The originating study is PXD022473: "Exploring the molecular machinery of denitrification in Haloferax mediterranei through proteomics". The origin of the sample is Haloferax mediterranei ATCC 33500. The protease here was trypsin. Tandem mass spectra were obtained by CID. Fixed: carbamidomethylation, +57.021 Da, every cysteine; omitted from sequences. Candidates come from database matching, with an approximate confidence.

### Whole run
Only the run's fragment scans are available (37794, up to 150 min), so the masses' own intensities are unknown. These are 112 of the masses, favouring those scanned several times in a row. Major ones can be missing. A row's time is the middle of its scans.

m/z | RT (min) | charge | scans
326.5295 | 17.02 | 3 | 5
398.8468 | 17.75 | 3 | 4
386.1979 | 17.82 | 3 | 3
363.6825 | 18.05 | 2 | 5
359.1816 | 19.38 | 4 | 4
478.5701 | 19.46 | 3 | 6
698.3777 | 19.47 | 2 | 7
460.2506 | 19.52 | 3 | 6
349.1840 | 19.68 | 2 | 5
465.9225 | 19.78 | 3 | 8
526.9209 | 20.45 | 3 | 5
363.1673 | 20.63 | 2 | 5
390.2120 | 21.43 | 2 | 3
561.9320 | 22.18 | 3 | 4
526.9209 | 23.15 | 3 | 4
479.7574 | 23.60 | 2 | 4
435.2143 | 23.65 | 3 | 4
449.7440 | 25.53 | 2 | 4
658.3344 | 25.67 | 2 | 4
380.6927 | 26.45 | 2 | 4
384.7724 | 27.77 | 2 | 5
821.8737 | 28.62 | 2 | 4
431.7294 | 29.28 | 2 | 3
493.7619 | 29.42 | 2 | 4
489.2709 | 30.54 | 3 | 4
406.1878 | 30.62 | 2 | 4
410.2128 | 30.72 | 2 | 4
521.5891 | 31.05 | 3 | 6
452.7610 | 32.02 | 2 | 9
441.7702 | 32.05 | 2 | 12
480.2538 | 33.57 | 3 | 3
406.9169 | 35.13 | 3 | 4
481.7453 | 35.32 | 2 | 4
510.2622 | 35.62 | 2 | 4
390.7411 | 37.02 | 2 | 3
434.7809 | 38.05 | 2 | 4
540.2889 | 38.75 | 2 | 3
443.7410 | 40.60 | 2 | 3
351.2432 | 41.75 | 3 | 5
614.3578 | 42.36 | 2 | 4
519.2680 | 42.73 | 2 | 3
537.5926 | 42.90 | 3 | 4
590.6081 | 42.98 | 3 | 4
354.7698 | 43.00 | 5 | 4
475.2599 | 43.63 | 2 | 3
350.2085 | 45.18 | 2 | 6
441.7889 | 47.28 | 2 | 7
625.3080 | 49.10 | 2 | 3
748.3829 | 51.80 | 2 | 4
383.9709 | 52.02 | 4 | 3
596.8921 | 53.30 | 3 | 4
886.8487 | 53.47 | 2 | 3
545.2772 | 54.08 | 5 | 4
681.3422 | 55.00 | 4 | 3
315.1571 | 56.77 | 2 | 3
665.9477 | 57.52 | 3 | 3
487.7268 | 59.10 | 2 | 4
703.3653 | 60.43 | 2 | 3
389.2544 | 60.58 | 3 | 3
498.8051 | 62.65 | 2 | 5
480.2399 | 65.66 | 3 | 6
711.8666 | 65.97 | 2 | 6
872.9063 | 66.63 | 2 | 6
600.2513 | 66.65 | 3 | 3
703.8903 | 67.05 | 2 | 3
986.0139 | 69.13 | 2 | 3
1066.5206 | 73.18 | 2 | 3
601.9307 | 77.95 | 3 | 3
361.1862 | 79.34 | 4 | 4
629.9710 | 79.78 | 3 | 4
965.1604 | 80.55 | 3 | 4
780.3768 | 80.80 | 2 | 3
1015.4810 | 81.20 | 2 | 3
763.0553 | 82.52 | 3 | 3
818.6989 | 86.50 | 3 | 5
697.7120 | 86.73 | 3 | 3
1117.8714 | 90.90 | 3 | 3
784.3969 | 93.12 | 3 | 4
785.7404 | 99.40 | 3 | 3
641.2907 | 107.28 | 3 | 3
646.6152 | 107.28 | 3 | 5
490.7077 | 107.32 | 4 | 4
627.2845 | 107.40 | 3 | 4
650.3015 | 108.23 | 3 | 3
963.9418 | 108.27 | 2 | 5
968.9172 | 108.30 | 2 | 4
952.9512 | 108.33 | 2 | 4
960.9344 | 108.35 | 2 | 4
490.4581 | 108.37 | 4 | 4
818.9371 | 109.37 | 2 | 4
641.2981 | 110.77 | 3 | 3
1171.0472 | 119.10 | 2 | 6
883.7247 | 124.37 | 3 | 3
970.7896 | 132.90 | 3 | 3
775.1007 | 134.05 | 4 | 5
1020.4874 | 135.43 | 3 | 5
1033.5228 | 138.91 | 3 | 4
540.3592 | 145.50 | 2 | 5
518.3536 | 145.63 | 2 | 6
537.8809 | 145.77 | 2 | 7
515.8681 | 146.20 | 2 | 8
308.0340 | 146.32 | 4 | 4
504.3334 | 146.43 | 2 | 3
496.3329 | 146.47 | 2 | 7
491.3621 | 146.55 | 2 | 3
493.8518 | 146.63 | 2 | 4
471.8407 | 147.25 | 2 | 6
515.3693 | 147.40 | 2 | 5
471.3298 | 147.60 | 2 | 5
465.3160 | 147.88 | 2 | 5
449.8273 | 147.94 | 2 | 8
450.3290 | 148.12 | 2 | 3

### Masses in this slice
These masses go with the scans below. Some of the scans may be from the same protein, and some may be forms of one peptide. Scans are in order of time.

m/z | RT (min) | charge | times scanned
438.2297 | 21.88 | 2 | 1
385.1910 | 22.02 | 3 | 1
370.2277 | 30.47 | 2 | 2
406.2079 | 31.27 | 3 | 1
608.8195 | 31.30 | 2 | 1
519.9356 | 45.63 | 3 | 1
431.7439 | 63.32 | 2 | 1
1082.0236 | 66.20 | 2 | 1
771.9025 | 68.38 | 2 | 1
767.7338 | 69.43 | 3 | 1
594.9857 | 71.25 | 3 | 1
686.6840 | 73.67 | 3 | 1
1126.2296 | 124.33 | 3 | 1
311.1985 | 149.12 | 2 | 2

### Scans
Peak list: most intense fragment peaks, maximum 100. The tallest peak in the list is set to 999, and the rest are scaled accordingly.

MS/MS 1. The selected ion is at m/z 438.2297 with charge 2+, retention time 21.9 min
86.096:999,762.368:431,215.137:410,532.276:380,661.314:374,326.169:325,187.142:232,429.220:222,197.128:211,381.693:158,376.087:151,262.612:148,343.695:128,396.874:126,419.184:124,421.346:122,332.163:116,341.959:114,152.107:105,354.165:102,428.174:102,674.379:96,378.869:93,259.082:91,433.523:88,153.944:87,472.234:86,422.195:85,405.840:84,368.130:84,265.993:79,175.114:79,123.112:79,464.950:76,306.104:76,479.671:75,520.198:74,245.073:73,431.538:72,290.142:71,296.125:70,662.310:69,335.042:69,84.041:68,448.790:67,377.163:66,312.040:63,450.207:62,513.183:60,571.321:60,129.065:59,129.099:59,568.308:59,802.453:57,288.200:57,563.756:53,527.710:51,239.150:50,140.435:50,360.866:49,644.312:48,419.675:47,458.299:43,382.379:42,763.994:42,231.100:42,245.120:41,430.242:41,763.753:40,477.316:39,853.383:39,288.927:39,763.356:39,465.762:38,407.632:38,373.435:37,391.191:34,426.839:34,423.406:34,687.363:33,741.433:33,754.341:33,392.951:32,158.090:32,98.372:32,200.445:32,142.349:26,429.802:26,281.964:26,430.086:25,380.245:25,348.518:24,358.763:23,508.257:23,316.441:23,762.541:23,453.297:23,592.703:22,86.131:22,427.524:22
Matched peaks:
imm L/I 86.096
y1-NH3 158.090
a2 187.142
b2-H2O 197.128
b2 215.137
internal ED 245.073
y2 290.142
b3-H2O 326.169
y3 419.184
precursor-H2O++ 429.220
y4 532.276
b5-H2O 568.308
y5 661.314
y6 762.368
Putative peptide: ITELEDR (very strong, 99%)
Source protein: Actinobacteria/chloroflexi VLRF1 release factor domain-containing protein (HFX_2662, I3R7Y0)

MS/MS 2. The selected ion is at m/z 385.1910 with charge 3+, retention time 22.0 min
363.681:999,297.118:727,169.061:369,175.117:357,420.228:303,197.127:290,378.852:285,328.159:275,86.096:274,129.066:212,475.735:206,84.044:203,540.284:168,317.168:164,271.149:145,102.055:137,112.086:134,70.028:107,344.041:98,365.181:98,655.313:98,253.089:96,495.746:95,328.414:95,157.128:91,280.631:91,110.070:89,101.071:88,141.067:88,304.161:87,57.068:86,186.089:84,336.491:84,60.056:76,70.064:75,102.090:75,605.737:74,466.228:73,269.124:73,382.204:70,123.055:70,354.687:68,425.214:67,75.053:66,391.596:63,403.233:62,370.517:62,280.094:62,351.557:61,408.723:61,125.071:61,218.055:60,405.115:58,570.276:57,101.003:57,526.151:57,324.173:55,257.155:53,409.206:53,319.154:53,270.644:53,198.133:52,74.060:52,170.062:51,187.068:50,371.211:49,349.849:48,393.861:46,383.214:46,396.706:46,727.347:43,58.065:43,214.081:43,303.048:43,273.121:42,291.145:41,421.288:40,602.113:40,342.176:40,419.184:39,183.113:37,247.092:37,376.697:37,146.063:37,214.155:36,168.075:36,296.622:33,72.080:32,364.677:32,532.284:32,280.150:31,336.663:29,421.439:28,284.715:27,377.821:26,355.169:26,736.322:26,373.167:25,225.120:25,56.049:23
Matched peaks:
imm E-H2O 84.044
imm L/I 86.096
imm Q 101.071
a1 102.055
imm H 110.070
imm R-NH3 112.086
b2-H2O 169.061
y1 175.117
b2 187.068
internal DH 253.089
y4++ 270.644
y2-NH3 273.121
b3-H2O 297.118
y5-H2O++ 319.154
y5++ 328.159
y9+++ 342.176
y6-NH3++ 355.169
y6++ 363.681
y3 403.233
y7++ 420.228
y8-NH3++ 475.735
y4 540.284
y5 655.313
Putative peptide: EGQIADHIDR (very strong, 99%)
Source protein: Actinobacteria/chloroflexi VLRF1 release factor domain-containing protein (HFX_2662, I3R7Y0)

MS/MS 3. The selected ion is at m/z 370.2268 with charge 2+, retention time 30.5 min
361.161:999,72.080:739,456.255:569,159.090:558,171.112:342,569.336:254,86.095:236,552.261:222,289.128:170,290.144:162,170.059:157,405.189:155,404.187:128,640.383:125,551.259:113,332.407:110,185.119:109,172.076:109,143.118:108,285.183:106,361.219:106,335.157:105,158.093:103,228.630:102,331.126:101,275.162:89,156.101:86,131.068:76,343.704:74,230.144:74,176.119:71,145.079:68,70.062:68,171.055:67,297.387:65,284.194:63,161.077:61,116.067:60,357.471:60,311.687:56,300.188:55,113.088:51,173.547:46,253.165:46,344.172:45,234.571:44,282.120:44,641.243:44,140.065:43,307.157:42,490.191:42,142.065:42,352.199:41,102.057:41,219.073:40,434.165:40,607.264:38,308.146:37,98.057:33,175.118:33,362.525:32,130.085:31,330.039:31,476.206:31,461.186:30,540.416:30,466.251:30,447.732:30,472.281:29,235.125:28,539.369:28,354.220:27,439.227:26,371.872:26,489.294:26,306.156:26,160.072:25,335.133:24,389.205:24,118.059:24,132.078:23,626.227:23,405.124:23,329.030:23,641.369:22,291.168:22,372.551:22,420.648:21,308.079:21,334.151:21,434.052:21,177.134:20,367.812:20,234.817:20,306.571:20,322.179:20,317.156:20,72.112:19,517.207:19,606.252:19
Matched peaks:
imm P 70.062
imm V 72.080
imm L/I 86.095
a2 143.118
y1-NH3 158.093
b2 171.112
y1 175.118
y4++ 228.630
b3 284.194
y6-H2O++ 311.687
y3-NH3 352.199
precursor-H2O++ 361.219
y4-NH3 439.227
y4 456.255
y5 569.336
y6 640.383
Putative peptide: VALSPPR (very weak, 25%)
Source protein: Actinobacteria/chloroflexi VLRF1 release factor domain-containing protein (HFX_2662, I3R7Y0), if the peptide is right

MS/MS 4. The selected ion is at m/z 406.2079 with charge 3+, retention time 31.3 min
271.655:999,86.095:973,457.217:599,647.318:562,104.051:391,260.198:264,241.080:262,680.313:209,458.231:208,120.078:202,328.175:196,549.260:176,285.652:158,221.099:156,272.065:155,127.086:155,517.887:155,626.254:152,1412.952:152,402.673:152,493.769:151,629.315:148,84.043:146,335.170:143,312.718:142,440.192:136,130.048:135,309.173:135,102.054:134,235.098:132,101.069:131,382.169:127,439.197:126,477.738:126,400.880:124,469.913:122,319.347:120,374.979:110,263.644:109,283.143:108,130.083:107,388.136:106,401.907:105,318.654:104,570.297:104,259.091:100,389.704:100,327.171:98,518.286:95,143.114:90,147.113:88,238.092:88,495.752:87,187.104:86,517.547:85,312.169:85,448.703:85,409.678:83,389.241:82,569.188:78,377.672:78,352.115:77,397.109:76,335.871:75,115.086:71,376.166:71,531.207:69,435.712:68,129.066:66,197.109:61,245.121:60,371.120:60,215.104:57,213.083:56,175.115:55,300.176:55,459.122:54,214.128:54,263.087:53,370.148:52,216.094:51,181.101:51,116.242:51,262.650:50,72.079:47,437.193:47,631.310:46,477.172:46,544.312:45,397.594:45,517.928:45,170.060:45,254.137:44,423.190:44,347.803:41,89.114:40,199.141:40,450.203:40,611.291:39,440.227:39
Matched peaks:
imm E-H2O 84.043
imm L/I 86.095
imm E 102.054
y1 147.113
b2 214.128
y2 260.198
b5++ 285.652
a3 300.176
b3 328.175
y8+++ 335.170
internal EEE 388.136
y3 389.241
b4-H2O 439.197
b4-NH3 440.192
b4 457.217
y4 518.286
b5 570.297
y5-H2O 629.315
y5 647.318
Putative peptide: GRNEIEEELK (strong, 90%)
Source protein: Sec-independent protein translocase protein TatA (tatAE, I3R3S7)

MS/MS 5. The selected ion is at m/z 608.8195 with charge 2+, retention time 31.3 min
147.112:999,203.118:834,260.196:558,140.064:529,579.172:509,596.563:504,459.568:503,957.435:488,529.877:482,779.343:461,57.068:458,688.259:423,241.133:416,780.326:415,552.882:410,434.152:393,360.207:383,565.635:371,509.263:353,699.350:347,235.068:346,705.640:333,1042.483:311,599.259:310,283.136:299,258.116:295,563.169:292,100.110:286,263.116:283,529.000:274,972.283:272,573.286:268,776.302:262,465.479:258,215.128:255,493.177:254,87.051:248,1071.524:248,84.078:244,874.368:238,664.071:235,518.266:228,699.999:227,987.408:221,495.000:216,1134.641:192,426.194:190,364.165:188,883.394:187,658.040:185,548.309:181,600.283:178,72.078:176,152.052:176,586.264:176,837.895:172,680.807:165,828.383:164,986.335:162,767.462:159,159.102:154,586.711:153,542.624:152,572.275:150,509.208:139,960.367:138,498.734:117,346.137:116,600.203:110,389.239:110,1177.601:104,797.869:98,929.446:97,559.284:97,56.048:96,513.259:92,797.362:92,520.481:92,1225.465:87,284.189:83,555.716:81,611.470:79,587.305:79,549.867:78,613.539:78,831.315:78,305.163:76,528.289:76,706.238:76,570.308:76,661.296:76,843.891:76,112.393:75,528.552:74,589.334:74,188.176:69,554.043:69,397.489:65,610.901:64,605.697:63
Same neutral mass as scan 4, in a different charge state and at about the same time. The peaks in common include that scan's b5, y1, y2 and y3.
Matched peaks:
y1 147.112
y2 260.196
y3 389.239
b5 570.308
b6 699.350
b7 828.383
b8 957.435
Putative peptide: GRNEIEEELK (strong, 90%)
Source protein: Sec-independent protein translocase protein TatA (tatAE, I3R3S7)

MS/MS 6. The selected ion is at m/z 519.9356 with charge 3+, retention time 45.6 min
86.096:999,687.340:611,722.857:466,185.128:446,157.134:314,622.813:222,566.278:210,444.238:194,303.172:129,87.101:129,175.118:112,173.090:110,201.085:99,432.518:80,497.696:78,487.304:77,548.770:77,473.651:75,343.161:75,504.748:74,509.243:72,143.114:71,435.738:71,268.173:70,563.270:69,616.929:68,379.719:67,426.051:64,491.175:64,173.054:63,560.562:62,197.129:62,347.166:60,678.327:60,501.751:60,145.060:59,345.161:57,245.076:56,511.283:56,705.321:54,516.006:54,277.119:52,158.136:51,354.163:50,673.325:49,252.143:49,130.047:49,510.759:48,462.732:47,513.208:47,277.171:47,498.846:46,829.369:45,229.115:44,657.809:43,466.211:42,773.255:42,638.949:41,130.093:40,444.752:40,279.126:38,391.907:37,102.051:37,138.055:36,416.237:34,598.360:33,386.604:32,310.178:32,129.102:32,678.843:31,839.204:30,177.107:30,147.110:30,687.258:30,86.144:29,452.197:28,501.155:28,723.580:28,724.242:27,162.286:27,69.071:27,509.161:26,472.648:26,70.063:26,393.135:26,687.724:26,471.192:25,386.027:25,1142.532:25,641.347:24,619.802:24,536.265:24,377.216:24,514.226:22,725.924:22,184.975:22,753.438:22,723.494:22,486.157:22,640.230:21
Matched peaks:
imm L/I 86.096
imm L/I iso1 87.101
a2 157.134
a2 iso1 158.136
internal AE-CO 173.090
y1 175.118
b2 185.128
internal AE 201.085
internal ED 245.076
y3 303.172
y7++ 379.719
y8++ 444.238
y5 487.304
y9++ 501.751
y10++ 566.278
b11-NH3++ 619.802
y11++ 622.813
y12-H2O++ 678.327
y12++ 687.340
y13++ 722.857
b10 1142.532
Putative peptide: IAELEDERDALAGR (very strong, 99%)
Source protein: Actinobacteria/chloroflexi VLRF1 release factor domain-containing protein (HFX_2662, I3R7Y0)

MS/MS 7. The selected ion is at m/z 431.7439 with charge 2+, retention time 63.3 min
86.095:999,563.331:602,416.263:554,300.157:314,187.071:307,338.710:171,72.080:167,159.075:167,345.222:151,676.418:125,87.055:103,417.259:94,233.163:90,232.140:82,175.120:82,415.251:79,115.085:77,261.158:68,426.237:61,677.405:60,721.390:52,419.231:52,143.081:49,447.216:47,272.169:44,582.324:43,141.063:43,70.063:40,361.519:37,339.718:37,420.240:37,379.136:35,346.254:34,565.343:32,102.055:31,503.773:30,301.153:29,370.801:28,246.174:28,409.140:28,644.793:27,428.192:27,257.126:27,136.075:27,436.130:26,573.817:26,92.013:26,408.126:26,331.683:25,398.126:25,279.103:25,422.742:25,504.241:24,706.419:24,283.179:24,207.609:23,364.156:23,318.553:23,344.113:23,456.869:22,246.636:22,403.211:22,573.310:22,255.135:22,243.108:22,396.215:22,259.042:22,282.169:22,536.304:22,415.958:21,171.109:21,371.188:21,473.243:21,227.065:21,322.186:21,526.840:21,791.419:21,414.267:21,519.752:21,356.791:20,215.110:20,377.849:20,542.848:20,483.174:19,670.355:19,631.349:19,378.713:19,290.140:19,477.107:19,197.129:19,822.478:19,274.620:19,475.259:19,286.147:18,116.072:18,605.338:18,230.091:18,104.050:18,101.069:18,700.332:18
Matched peaks:
imm L/I 86.095
a2 159.075
y1 175.120
b2 187.071
y2-NH3 215.110
y2 232.140
internal LF 261.158
y5++ 282.169
b3 300.157
y6++ 338.710
y3 345.222
y4 416.263
a4 419.231
precursor-H2O++ 422.742
b4 447.216
y5 563.331
b6 631.349
b7-H2O 670.355
y6 676.418
Putative peptide: ADLFALGR (very strong, 99%)
Source protein: Actinobacteria/chloroflexi VLRF1 release factor domain-containing protein (HFX_2662, I3R7Y0)

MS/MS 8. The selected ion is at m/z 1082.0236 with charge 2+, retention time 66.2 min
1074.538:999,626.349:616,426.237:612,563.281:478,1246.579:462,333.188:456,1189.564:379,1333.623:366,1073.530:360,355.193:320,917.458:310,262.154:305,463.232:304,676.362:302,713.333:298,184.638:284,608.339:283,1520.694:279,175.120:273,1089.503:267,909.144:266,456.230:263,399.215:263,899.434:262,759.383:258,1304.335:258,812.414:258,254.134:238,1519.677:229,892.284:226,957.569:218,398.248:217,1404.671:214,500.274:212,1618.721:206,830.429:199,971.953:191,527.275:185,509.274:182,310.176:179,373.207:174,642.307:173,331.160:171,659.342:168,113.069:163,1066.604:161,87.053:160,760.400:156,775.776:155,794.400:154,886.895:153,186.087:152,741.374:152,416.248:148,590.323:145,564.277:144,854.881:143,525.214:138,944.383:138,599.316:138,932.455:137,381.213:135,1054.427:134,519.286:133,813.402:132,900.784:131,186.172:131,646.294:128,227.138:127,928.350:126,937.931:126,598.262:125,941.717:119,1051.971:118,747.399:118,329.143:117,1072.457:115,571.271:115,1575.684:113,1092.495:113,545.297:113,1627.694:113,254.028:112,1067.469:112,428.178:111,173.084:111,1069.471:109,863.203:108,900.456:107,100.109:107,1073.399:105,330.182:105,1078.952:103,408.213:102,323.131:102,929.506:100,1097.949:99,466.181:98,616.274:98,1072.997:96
Matched peaks:
y1 175.120
y2 262.154
y3 333.188
b4-H2O 355.193
b4 373.207
b5-H2O 426.237
b6-H2O 527.275
b6 545.297
y5 563.281
b7-H2O 626.349
y6-NH3 659.342
y6 676.362
b8-H2O 741.374
y7 747.399
b8 759.383
b9-H2O 812.414
b9 830.429
b10-H2O 899.434
b10 917.458
y19-NH3++ 937.931
precursor-NH3++ 1073.530
y10 1074.538
b12 1089.503
y11 1189.564
y12 1246.579
y13 1333.623
y14 1404.671
y15 1519.677
Putative peptide: SALTATVDASGDPETALTEASR (very strong, 99%)
Source protein: Actinobacteria/chloroflexi VLRF1 release factor domain-containing protein (HFX_2662, I3R7Y0)

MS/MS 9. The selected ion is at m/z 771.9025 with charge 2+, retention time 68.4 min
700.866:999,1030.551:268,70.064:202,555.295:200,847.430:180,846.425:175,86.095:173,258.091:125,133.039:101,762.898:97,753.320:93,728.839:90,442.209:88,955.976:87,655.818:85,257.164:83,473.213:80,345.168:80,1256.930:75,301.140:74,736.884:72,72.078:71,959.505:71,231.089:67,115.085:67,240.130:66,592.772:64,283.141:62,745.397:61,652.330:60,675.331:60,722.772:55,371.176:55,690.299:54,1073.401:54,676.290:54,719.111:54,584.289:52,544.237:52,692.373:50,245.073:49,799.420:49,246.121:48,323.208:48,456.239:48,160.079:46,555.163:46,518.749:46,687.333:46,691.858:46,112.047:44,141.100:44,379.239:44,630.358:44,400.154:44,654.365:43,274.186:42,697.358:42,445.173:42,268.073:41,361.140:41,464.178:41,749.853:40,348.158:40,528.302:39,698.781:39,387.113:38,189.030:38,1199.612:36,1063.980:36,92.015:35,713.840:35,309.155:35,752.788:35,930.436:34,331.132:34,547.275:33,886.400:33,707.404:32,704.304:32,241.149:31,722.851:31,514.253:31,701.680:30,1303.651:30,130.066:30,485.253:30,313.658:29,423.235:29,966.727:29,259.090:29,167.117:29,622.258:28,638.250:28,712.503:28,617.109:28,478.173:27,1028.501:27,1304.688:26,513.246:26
Matched peaks:
imm P 70.064
imm V 72.078
imm L/I 86.095
a2 115.085
b3 240.130
y2-NH3 257.164
y2 274.186
b4 400.154
internal APCI 442.209
a5 485.253
b5 513.246
internal PCIAL 555.295
b6 584.289
y6 630.358
y12++ 652.330
y13-H2O++ 691.858
b7 697.358
y13++ 700.866
y7 745.397
precursor-H2O++ 762.898
y8 846.425
y8 iso1 847.430
y9 959.505
y10 1030.551
y12 1303.651
Putative peptide: AAPCIALTDDAGLVR (very strong, 99%)
Source protein: Actinobacteria/chloroflexi VLRF1 release factor domain-containing protein (HFX_2662, I3R7Y0)

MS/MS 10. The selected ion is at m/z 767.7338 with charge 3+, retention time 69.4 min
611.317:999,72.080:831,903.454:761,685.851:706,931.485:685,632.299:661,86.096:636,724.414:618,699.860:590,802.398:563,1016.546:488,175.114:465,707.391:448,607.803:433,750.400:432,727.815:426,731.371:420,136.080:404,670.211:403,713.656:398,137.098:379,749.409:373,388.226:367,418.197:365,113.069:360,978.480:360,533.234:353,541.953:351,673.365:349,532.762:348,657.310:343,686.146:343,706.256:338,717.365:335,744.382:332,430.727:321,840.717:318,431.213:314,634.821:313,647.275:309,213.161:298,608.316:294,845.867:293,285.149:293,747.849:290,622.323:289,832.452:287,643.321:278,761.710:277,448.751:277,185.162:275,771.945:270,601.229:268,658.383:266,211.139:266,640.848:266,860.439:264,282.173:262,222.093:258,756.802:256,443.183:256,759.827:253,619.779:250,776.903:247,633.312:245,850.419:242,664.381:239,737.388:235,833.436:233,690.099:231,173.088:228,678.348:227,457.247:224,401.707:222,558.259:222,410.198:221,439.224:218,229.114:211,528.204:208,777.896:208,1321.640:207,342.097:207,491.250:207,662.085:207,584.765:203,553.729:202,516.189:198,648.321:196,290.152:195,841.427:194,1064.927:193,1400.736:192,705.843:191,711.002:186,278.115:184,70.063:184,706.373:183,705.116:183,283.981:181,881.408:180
Matched peaks:
imm P 70.063
imm V 72.080
imm L/I 86.096
y7++ 401.707
y3 418.197
b8++ 430.727
b9-H2O++ 457.247
y4 533.234
b12++ 607.803
y5 632.299
b13-NH3++ 634.821
b13++ 643.321
y13++ 685.851
b14++ 699.860
y6 731.371
b15++ 750.400
precursor-H2O+++ 761.710
b16-H2O++ 776.903
y7 802.398
a8 832.452
b8 860.439
y8 903.454
b9 931.485
y9 1016.546
Putative peptide: SRLESVSTAPEGALTAVVDNER (strong, 90%)
Source protein: Actinobacteria/chloroflexi VLRF1 release factor domain-containing protein (HFX_2662, I3R7Y0)

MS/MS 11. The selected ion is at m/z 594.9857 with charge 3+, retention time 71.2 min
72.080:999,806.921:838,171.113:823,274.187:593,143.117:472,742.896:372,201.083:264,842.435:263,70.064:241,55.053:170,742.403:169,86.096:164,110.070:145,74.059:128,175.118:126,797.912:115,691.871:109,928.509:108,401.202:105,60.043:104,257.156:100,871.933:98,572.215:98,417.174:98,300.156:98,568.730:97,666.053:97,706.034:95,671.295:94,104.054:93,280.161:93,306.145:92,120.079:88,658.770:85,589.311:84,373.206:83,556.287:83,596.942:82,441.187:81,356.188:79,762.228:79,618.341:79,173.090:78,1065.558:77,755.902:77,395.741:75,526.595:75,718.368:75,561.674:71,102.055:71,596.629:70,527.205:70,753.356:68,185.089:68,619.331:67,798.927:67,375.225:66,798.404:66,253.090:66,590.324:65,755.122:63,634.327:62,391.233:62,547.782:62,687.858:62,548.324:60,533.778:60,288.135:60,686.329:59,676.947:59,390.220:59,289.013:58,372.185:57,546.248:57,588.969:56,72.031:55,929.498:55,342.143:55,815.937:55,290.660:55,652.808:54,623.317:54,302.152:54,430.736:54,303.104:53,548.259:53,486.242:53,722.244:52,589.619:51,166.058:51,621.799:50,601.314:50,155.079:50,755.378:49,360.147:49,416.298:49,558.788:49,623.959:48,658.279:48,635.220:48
Matched peaks:
imm P 70.064
imm V 72.080
imm T 74.059
imm L/I 86.096
imm E 102.055
imm H 110.070
imm F 120.079
a2 143.117
b2 171.113
y1 175.118
y2-NH3 257.156
y2 274.187
internal TFG-H2O 288.135
b3 300.156
internal TFG 306.145
y3-NH3 372.185
a4 373.206
b4 401.202
precursor-NH3+++ 589.311
y11++ 618.341
y12++ 691.871
b7 718.368
y13++ 742.403
b14++ 755.378
y14-H2O++ 797.912
y14-NH3++ 798.404
y14++ 806.921
y15++ 842.435
y8 928.509
b10 1065.558
Putative peptide: VAETFGIHPLTVEDVR (very strong, 99%)
Source protein: Magnesium transport protein CorA (corA, I3R5G2)

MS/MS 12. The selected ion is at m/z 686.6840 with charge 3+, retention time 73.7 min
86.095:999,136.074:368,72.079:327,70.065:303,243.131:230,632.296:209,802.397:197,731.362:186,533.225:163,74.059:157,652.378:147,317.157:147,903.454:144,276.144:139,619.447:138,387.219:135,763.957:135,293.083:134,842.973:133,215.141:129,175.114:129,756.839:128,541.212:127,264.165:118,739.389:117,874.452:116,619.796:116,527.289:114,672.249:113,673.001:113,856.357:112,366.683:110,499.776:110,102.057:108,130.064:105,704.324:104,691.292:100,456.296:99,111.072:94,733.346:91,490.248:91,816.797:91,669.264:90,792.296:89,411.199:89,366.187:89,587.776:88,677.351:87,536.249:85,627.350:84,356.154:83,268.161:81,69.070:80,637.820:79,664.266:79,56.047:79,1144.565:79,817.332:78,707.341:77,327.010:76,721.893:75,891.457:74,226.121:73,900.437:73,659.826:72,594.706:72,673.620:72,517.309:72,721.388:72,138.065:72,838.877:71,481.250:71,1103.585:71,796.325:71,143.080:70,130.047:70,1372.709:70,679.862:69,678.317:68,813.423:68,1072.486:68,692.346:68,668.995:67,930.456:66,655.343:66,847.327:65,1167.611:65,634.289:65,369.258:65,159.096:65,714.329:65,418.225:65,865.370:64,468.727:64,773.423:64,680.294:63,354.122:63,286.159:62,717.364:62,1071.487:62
Compared with scan 10, the neutral mass is about 243.15 Da lighter. The peaks in common include scan 10's y4, y5, y6, y7 and y8.
Matched peaks:
imm P 70.065
imm V 72.079
imm T 74.059
imm L/I 86.095
y1 175.114
a2 215.141
b2 243.131
y6++ 366.187
y4 533.225
y5 632.296
y6-NH3 714.329
y6 731.362
y7 802.397
y8 903.454
y11 1144.565
Putative peptide: LESVSTAPEGALTAVVDNER (strong, 90%)
Source protein: Actinobacteria/chloroflexi VLRF1 release factor domain-containing protein (HFX_2662, I3R7Y0)

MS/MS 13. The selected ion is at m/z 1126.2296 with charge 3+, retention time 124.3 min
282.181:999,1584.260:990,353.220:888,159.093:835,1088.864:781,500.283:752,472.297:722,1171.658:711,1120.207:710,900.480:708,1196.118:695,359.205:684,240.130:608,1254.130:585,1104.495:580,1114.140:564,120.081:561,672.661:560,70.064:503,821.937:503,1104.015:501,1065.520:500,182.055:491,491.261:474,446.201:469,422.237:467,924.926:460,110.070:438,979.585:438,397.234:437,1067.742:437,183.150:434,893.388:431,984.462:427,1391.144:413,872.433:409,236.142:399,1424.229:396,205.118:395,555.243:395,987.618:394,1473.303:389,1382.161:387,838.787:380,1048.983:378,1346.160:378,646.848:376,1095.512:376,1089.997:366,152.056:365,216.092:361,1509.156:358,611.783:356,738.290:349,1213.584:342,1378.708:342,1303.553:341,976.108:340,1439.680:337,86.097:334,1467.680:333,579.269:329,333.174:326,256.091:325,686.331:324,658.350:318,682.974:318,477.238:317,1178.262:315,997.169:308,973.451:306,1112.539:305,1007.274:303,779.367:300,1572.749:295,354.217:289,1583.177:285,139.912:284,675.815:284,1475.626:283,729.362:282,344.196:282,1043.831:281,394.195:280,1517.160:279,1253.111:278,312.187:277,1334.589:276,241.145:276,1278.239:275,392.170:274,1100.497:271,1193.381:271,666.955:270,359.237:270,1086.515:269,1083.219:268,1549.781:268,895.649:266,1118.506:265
Matched peaks:
imm P 70.064
imm L/I 86.097
imm H 110.070
imm F 120.081
imm W 159.093
a2 183.150
b3 282.181
b4 353.220
b5 500.283
b8 872.433
y16++ 900.480
precursor-H2O+++ 1120.207
y11 1171.658
y23++ 1253.111
y24++ 1346.160
Putative peptide: LPAAFDAWDGGFTLDSAWFHPTDTTVVALVR (weak, 60%)
Source protein: Actinobacteria/chloroflexi VLRF1 release factor domain-containing protein (HFX_2662, I3R7Y0), if the peptide is right

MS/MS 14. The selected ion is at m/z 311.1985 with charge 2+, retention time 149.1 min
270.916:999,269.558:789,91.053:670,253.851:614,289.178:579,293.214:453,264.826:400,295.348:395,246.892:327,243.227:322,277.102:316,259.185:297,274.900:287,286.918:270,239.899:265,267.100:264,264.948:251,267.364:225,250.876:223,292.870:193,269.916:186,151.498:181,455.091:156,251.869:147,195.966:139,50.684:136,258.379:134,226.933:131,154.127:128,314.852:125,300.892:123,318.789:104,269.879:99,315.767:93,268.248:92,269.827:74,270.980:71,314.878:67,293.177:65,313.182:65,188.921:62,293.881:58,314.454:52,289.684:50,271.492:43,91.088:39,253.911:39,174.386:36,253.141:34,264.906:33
Matched peaks: nothing assigned
Putative peptide: unidentified

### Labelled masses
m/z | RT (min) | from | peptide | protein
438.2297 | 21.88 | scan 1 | ITELEDR | Actinobacteria/chloroflexi VLRF1 release factor domain-containing protein (I3R7Y0)
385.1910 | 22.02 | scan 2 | EGQIADHIDR | Actinobacteria/chloroflexi VLRF1 release factor domain-containing protein (I3R7Y0)
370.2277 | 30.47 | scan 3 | VALSPPR (only a guess) | Actinobacteria/chloroflexi VLRF1 release factor domain-containing protein (I3R7Y0), if the peptide is right
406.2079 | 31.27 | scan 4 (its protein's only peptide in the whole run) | GRNEIEEELK | tatAE (rests on one peptide)
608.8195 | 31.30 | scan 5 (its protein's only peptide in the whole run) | GRNEIEEELK | tatAE (rests on one peptide)
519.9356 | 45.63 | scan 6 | IAELEDERDALAGR | Actinobacteria/chloroflexi VLRF1 release factor domain-containing protein (I3R7Y0)
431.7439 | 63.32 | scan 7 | ADLFALGR | Actinobacteria/chloroflexi VLRF1 release factor domain-containing protein (I3R7Y0)
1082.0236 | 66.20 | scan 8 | SALTATVDASGDPETALTEASR | Actinobacteria/chloroflexi VLRF1 release factor domain-containing protein (I3R7Y0)
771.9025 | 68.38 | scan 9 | AAPCIALTDDAGLVR | Actinobacteria/chloroflexi VLRF1 release factor domain-containing protein (I3R7Y0)
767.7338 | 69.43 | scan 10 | SRLESVSTAPEGALTAVVDNER | Actinobacteria/chloroflexi VLRF1 release factor domain-containing protein (I3R7Y0)
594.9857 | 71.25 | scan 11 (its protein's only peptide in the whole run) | VAETFGIHPLTVEDVR | corA (rests on one peptide)
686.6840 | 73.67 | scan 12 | LESVSTAPEGALTAVVDNER | Actinobacteria/chloroflexi VLRF1 release factor domain-containing protein (I3R7Y0)
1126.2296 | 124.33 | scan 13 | LPAAFDAWDGGFTLDSAWFHPTDTTVVALVR (uncertain) | Actinobacteria/chloroflexi VLRF1 release factor domain-containing protein (I3R7Y0), if the peptide is right
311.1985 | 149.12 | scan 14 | not assigned | -

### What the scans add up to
- Scans 1, 2, 6, 7, 8, 9, 10 and 12: 8 peptides of Actinobacteria/chloroflexi VLRF1 release factor domain-containing protein (HFX_2662, I3R7Y0). These scans cover residues 15-28, 57-63, 92-113, 133-147, 186-193, 228-237 and 277-298 of its 308 residues. Scans 3 and 13 may belong here too.